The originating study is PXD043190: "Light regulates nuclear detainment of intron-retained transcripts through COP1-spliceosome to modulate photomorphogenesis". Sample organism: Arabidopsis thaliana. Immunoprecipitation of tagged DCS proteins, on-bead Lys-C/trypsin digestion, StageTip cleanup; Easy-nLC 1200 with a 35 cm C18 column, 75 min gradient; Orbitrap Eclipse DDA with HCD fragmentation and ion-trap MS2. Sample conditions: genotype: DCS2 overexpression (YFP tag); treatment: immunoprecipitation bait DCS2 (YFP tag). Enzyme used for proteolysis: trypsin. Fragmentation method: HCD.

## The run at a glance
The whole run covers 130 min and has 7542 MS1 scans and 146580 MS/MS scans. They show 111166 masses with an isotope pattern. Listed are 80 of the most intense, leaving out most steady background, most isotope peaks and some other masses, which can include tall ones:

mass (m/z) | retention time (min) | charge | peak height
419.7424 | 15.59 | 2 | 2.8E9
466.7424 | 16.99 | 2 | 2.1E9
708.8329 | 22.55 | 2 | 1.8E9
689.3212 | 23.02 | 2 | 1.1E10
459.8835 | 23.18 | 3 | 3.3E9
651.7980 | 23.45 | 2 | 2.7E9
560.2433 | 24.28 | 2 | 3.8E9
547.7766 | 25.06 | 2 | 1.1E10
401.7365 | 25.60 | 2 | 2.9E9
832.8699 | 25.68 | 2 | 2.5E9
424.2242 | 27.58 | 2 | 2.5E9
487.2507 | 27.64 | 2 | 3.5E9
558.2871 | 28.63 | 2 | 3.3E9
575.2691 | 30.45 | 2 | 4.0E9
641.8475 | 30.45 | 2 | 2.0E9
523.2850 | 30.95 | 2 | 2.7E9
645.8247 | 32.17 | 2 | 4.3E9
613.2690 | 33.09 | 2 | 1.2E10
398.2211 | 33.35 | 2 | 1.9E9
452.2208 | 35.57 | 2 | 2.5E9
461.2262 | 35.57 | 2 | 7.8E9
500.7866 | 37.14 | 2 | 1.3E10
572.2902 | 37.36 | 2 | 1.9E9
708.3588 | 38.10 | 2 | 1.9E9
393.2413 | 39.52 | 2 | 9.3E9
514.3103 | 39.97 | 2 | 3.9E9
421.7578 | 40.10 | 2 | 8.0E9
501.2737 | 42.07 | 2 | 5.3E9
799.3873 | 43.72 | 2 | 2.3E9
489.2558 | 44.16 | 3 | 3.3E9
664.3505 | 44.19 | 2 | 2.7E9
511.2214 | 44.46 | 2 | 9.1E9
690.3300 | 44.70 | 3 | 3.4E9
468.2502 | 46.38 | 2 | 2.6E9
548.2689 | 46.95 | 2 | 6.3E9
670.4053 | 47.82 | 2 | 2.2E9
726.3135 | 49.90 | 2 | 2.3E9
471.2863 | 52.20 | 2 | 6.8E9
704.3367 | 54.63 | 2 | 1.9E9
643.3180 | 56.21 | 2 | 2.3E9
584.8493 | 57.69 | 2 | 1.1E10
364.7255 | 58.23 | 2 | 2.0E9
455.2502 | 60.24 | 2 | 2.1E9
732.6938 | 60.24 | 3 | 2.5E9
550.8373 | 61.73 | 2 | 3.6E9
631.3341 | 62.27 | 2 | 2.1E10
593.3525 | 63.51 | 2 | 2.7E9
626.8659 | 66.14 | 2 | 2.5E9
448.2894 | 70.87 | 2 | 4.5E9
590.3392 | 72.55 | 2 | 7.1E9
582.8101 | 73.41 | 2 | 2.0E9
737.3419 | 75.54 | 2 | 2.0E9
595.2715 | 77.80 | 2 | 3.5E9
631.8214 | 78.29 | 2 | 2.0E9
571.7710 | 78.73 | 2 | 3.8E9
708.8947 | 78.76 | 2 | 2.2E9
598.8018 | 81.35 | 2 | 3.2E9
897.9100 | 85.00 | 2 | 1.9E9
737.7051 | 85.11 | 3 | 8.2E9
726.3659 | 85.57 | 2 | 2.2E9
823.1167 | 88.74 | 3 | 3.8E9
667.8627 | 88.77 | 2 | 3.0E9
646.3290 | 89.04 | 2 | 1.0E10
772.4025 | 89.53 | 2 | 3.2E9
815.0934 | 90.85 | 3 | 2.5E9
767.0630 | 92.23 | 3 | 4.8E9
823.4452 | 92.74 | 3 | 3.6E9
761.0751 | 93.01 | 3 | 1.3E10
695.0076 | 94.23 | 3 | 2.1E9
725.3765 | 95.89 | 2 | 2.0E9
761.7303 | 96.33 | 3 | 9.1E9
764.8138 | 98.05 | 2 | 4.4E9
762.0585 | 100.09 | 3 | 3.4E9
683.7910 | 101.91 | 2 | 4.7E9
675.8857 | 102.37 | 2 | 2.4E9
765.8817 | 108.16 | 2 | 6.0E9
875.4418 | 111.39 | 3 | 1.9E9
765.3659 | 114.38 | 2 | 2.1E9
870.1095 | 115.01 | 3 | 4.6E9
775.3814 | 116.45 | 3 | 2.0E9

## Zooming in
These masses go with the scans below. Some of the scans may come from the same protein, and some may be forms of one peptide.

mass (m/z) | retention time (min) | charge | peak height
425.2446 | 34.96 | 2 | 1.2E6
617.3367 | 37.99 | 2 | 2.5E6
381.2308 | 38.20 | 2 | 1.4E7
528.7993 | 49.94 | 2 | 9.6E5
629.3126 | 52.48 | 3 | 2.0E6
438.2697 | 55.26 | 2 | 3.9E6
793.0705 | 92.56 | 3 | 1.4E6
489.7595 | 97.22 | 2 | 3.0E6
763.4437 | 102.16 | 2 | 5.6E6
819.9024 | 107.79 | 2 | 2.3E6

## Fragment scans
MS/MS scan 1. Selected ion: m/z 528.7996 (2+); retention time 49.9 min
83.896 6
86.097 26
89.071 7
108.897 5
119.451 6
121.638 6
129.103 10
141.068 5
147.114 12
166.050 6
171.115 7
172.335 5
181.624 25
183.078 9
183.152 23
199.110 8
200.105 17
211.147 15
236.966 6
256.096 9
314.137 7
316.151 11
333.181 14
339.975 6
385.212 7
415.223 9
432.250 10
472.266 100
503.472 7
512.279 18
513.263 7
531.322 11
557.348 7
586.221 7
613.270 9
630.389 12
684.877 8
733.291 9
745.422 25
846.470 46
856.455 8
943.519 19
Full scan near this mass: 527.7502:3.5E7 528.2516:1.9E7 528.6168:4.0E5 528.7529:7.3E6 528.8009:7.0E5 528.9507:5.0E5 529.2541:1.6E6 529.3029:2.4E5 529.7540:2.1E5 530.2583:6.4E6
Rank 1: LPTDVVVADK (firm, 99%)
Ions assigned: L/I immonium at 86.097; y1-H2O at 129.103; y1 at 147.114; VA internal at 171.115; a2 at 183.152; PT internal at 199.110; b2 at 211.147; PTD internal at 314.137; y3-NH3 at 316.151; y3 at 333.181; VVAD internal at 385.212; y4-NH3 at 415.223; y4 at 432.250; y9(2+) at 472.266; PTDVV internal at 512.279; y5 at 531.322; y6 at 630.389; y7 at 745.422; y8 at 846.470; y9 at 943.519

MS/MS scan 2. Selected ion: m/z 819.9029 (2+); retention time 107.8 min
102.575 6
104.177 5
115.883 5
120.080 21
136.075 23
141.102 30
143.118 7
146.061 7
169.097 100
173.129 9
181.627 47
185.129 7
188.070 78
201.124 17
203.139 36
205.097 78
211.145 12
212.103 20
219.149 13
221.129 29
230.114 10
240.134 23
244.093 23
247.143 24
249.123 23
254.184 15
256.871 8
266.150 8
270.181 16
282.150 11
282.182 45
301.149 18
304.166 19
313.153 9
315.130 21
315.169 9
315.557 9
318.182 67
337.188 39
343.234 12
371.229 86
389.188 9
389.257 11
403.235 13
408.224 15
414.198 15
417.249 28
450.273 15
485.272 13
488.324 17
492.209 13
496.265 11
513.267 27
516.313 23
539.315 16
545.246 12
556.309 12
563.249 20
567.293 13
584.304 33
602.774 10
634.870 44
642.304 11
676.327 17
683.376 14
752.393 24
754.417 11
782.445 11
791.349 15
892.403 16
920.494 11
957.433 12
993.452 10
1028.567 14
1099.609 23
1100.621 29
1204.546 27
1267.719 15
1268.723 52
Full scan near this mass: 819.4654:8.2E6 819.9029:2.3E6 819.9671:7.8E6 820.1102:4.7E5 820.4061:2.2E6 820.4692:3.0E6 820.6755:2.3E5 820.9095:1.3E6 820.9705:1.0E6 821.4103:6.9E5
Rank 1: TFNEALDTTQTVIW (firm, 99%)
Ions assigned: F immonium at 120.080; y1 at 205.097; a2 at 221.129; b2 at 249.123; NEA internal at 315.130; y2 at 318.182; y3 at 417.249; b4 at 492.209; b5 at 563.249; b6 at 676.327; b7 at 791.349; b8 at 892.403; b9 at 993.452; b11-H2O at 1204.546

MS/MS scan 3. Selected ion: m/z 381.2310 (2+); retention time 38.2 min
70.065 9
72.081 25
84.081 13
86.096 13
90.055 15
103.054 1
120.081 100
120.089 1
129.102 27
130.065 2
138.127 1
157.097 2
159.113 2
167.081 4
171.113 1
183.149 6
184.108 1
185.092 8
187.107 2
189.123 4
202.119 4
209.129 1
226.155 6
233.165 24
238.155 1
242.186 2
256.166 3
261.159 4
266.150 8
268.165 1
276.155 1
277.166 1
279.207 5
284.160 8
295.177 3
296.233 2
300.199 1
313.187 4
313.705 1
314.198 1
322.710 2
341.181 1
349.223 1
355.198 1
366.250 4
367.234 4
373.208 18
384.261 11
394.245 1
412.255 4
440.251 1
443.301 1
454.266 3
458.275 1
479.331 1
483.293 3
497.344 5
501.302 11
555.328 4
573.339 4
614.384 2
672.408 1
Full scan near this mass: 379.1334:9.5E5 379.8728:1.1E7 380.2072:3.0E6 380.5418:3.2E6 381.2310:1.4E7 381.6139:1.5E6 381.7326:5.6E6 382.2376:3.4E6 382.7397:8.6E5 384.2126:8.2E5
Rank 1: FLKPSVA (firm, 99%)
Ions assigned: P immonium at 70.065; V immonium at 72.081; K-NH3 immonium at 84.081; L/I immonium at 86.096; y1 at 90.055; F immonium at 120.081; PS-CO internal at 157.097; SV-CO internal at 159.113; PS-H2O internal at 167.081; y2-H2O at 171.113; PS internal at 185.092; SV internal at 187.107; y2 at 189.123; KP internal at 226.155; a2 at 233.165; LK internal at 242.186; b2 at 261.159; PSV-H2O internal at 266.150; y3 at 276.155; PSV internal at 284.160; KPS-H2O internal at 295.177; KPS internal at 313.187; y4-H2O at 355.198; y4 at 373.208; KPSV internal at 412.255; y5-H2O at 483.293; y5 at 501.302; b5-H2O at 555.328; b5 at 573.339; y6 at 614.384; b6 at 672.408

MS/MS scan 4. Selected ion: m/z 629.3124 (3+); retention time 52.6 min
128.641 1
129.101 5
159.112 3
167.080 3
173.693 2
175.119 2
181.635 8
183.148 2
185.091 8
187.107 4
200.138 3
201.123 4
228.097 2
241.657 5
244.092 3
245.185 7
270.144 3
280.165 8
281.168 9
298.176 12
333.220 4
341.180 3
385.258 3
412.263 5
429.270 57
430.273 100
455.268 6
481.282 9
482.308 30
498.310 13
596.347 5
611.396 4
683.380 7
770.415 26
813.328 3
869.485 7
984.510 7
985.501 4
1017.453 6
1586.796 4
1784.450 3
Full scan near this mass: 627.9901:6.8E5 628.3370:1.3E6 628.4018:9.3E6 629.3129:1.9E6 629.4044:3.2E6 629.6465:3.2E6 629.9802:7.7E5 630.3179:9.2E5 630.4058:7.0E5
Rank 1: VSTGSIDNQDVSSNPPLR (firm, 99%)
Ions assigned: a2 at 159.112; y1 at 175.119; b2 at 187.107; y4(2+) at 241.657; b3-H2O at 270.144; y3 at 385.258; y4 at 482.308; y5 at 596.347; y6 at 683.380; y7 at 770.415; y8 at 869.485; y9 at 984.510; b10 at 1017.453

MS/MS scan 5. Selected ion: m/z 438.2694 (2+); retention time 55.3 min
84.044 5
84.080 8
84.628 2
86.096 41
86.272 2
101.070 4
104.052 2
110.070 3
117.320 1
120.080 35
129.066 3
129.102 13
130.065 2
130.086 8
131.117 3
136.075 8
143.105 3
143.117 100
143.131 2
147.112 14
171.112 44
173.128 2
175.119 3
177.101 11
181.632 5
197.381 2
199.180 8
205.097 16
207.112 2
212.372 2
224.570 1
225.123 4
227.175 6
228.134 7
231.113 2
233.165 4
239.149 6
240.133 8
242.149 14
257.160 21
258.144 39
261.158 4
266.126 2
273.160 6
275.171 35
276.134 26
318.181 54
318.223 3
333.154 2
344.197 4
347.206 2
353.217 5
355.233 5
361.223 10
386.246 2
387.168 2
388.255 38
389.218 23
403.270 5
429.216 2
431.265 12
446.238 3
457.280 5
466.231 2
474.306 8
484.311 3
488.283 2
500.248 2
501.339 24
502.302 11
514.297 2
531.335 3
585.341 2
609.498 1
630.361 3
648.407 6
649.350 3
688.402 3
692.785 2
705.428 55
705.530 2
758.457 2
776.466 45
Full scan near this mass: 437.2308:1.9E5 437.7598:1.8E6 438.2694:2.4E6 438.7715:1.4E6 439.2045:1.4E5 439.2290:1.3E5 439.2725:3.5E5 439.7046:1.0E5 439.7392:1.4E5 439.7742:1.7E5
Rank 1: VAGFLLQK (firm, 99%)
Ions assigned: Q-NH3 immonium at 84.044; K-NH3 immonium at 84.080; L/I immonium at 86.096; Q immonium at 101.070; F immonium at 120.080; AG internal at 129.066; y1-H2O at 129.102; y1-NH3 at 130.086; a2 at 143.117; y1 at 147.112; b2 at 171.112; GF-CO internal at 177.101; LL-CO internal at 199.180; GF internal at 205.097; LL internal at 227.175; b3 at 228.134; FL-CO internal at 233.165; LQ internal at 242.149; y2-H2O at 257.160; y2-NH3 at 258.144; FL internal at 261.158; y2 at 275.171; AGF internal at 276.134; GFL internal at 318.181; y6(2+) at 353.217; LLQ internal at 355.233; y3 at 388.255; AGFL internal at 389.218; GFLL internal at 431.265; y4-NH3 at 484.311; b5 at 488.283; y4 at 501.339; FLLQ internal at 502.302; y5 at 648.407; y6-NH3 at 688.402; y6 at 705.428; y7 at 776.466

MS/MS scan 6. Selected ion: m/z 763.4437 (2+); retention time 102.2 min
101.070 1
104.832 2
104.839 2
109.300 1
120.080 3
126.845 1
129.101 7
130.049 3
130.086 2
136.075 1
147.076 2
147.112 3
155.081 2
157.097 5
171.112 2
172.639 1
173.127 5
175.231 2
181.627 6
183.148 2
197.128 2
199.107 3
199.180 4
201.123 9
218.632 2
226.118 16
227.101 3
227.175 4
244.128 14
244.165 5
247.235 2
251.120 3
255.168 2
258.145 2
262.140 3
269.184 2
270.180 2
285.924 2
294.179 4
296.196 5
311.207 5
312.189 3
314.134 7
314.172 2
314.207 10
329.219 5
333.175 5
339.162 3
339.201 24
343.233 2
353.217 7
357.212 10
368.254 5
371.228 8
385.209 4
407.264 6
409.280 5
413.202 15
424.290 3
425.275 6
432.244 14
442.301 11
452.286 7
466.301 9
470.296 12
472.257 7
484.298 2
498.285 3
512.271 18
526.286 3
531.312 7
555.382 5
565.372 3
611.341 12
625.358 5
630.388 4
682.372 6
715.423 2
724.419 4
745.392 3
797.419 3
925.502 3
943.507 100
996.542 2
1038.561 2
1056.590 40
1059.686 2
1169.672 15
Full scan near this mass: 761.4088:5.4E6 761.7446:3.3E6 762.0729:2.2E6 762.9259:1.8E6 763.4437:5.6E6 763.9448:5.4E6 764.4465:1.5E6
Compared with scan 1, this peptide measures about 469.29 Da heavier. Recurring here: scan 1's y1, y3, y4, y5, y9 and y9(2+).
Rank 1: GVSLLLPTDVVVADK (firm, 99%)
Ions assigned: a2 at 129.101; y1-NH3 at 130.086; y1 at 147.112; b2 at 157.097; VA internal at 171.112; SL-CO internal at 173.127; PT internal at 199.107; LL-CO internal at 199.180; SL internal at 201.123; b3-H2O at 226.118; LL internal at 227.175; b3 at 244.128; y2 at 262.140; VVA internal at 270.180; LPT-H2O internal at 294.179; SLL-H2O internal at 296.196; LPT internal at 312.189; PTD internal at 314.134; DVV internal at 314.172; SLL internal at 314.207; a4 at 329.219; y3 at 333.175; b4-H2O at 339.201; b4 at 357.212; VVAD internal at 385.209; PTDV internal at 413.202; LLPT internal at 425.275; y4 at 432.244; a5 at 442.301; b5-H2O at 452.286; b5 at 470.296; y9(2+) at 472.257; PTDVV internal at 512.271; y5 at 531.312; b6-H2O at 565.372; PTDVVV internal at 611.341; y9-H2O at 925.502; y9 at 943.507; y10 at 1056.590; y11 at 1169.672

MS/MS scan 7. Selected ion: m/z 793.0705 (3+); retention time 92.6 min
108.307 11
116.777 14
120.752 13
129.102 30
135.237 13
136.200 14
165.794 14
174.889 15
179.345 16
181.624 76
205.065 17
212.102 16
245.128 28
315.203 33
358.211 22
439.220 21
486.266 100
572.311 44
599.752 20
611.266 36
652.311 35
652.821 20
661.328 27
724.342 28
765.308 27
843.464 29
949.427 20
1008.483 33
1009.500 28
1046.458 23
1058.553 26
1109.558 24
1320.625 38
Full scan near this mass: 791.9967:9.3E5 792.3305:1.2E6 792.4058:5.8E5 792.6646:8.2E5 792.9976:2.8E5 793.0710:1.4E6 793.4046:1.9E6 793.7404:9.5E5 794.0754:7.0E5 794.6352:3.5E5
Rank 1: GSNKVPFLVDPNTGVQLGDYEK (good, 90%)
Ions assigned: y1-H2O at 129.102; PFL internal at 358.211; y3 at 439.220; b5 at 486.266; y5 at 611.266; y12-NH3(2+) at 652.311; y6 at 724.342; b8 at 843.464; y9 at 1008.483; y10 at 1109.558; y12 at 1320.625

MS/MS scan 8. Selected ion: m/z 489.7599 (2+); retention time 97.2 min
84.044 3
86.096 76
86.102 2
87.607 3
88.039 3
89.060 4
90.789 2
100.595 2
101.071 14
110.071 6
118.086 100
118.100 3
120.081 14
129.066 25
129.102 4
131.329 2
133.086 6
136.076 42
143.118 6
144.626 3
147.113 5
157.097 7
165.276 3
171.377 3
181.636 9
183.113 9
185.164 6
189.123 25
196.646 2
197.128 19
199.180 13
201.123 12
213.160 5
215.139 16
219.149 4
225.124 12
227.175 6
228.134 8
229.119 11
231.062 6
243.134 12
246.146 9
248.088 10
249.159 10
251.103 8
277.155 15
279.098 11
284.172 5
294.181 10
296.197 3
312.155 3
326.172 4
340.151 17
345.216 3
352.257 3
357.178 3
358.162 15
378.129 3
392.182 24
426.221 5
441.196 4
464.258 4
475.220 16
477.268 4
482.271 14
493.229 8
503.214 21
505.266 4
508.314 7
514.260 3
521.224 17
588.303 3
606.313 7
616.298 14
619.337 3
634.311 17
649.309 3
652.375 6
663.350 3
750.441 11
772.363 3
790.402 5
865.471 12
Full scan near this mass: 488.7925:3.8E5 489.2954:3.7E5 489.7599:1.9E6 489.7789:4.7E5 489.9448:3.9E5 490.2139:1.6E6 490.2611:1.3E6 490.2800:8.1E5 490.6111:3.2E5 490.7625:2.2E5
Rank 1: ELDYLVGAV (firm, 99%)
Ions assigned: E-H2O immonium at 84.044; L/I immonium at 86.096; D immonium at 88.039; GA-CO internal at 101.071; y1 at 118.086; GA internal at 129.066; VG-CO internal at 129.102; Y immonium at 136.076; VG internal at 157.097; LV-CO internal at 185.164; y2 at 189.123; LD-CO internal at 201.123; LV internal at 213.160; a2 at 215.139; b2-H2O at 225.124; y3-H2O at 228.134; LD internal at 229.119; b2 at 243.134; y3 at 246.146; YL-CO internal at 249.159; DY-CO internal at 251.103; YL internal at 277.155; DY internal at 279.098; b3-H2O at 340.151; y4 at 345.216; b3 at 358.162; LDY internal at 392.182; a4 at 493.229; b4-H2O at 503.214; LDYL internal at 505.266; b4 at 521.224; a5 at 606.313; b5-H2O at 616.298; b5 at 634.311; b7 at 790.402

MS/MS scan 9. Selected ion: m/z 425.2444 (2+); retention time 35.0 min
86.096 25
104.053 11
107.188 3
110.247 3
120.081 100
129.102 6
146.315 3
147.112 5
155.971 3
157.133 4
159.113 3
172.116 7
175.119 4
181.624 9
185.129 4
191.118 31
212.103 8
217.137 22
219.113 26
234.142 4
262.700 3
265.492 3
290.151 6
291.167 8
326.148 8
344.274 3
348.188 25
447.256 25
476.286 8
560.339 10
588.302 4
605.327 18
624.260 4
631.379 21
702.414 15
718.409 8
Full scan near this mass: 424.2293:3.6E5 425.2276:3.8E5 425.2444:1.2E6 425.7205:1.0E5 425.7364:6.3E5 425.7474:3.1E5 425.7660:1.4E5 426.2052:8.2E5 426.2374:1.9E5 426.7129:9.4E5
Rank 1: FAAIVGGSK (firm, 99%)
Ions assigned: L/I immonium at 86.096; F immonium at 120.081; y1-H2O at 129.102; y1 at 147.112; AI-CO internal at 157.133; AI internal at 185.129; a2 at 191.118; b2 at 219.113; y2 at 234.142; b3 at 290.151; y3 at 291.167; y4 at 348.188; y5 at 447.256; y6 at 560.339; y7 at 631.379; y8 at 702.414

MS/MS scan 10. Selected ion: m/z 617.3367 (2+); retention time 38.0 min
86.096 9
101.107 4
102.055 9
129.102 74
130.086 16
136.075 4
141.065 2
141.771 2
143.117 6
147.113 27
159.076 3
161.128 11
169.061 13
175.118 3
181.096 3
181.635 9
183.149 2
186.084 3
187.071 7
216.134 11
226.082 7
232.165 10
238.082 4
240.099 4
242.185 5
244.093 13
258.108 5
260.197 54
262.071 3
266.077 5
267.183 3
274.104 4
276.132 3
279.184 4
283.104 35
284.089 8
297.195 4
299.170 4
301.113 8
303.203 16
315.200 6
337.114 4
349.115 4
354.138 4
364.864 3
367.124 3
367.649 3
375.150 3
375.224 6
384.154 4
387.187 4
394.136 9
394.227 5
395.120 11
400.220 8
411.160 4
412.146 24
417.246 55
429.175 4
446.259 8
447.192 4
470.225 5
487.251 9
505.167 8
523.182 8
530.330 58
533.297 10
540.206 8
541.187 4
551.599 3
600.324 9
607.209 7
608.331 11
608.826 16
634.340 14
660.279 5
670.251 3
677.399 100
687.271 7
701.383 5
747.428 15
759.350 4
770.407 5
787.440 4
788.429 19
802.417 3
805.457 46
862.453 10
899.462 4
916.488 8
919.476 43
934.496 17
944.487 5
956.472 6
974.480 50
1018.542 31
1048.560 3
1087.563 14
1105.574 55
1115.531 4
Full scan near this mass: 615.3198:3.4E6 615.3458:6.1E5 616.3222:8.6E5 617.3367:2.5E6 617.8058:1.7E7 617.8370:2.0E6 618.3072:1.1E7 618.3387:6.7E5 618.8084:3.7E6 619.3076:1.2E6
Rank 1: KSVGDLTSADLK (firm, 99%)
Ions assigned: L/I immonium at 86.096; a1 at 101.107; y1-H2O at 129.102; y1-NH3 at 130.086; y1 at 147.113; b2 at 216.134; y2-H2O at 242.185; y2 at 260.197; SAD internal at 274.104; b3-H2O at 297.195; b3 at 315.200; TSAD internal at 375.150; y3 at 375.224; GDLT internal at 387.187; y4 at 446.259; b5-NH3 at 470.225; b5 at 487.251; y5 at 533.297; parent-H2O(2+) at 608.331; parent-NH3(2+) at 608.826; y6 at 634.340; b7 at 701.383; y7 at 747.428; b8-H2O at 770.407; y8 at 862.453; y9 at 919.476; b10-H2O at 956.472; b10 at 974.480; y10 at 1018.542; b11 at 1087.563; y11 at 1105.574

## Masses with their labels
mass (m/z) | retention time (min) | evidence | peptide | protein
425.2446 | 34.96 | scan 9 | FAAIVGGSK | PGK1 (or a close relative)
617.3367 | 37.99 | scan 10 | KSVGDLTSADLK | PGK1
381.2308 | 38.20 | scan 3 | FLKPSVA | PGK1 (or a close relative)
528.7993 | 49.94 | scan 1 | LPTDVVVADK | PGK1
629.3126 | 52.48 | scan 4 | VSTGSIDNQDVSSNPPLR | hypothetical protein (A0A7G2EYL9)
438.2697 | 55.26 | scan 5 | VAGFLLQK | PGK1 (or a close relative)
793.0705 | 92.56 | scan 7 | GSNKVPFLVDPNTGVQLGDYEK | hypothetical protein (A0A7G2EYL9)
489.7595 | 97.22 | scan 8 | ELDYLVGAV | PGK1 (or a close relative)
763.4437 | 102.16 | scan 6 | GVSLLLPTDVVVADK | PGK1
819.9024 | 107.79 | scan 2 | TFNEALDTTQTVIW | PGK1 (or a close relative)

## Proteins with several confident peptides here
- Scans 1, 2, 3, 5, 6, 8, 9 and 10: 8 peptides of Phosphoglycerate kinase 1, chloroplastic (PGK1, Q9LD57). These scans cover residues 80-91, 241-262, 269-277, 337-351 and 382-395 of its 481 residues. 5 of the peptides could also come from a close relative.
- Scans 4 and 7: 2 peptides of hypothetical protein (AT9943_LOCUS15162, A0A7G2EYL9). These scans cover residues 754-771 and 938-959 of its 974 residues.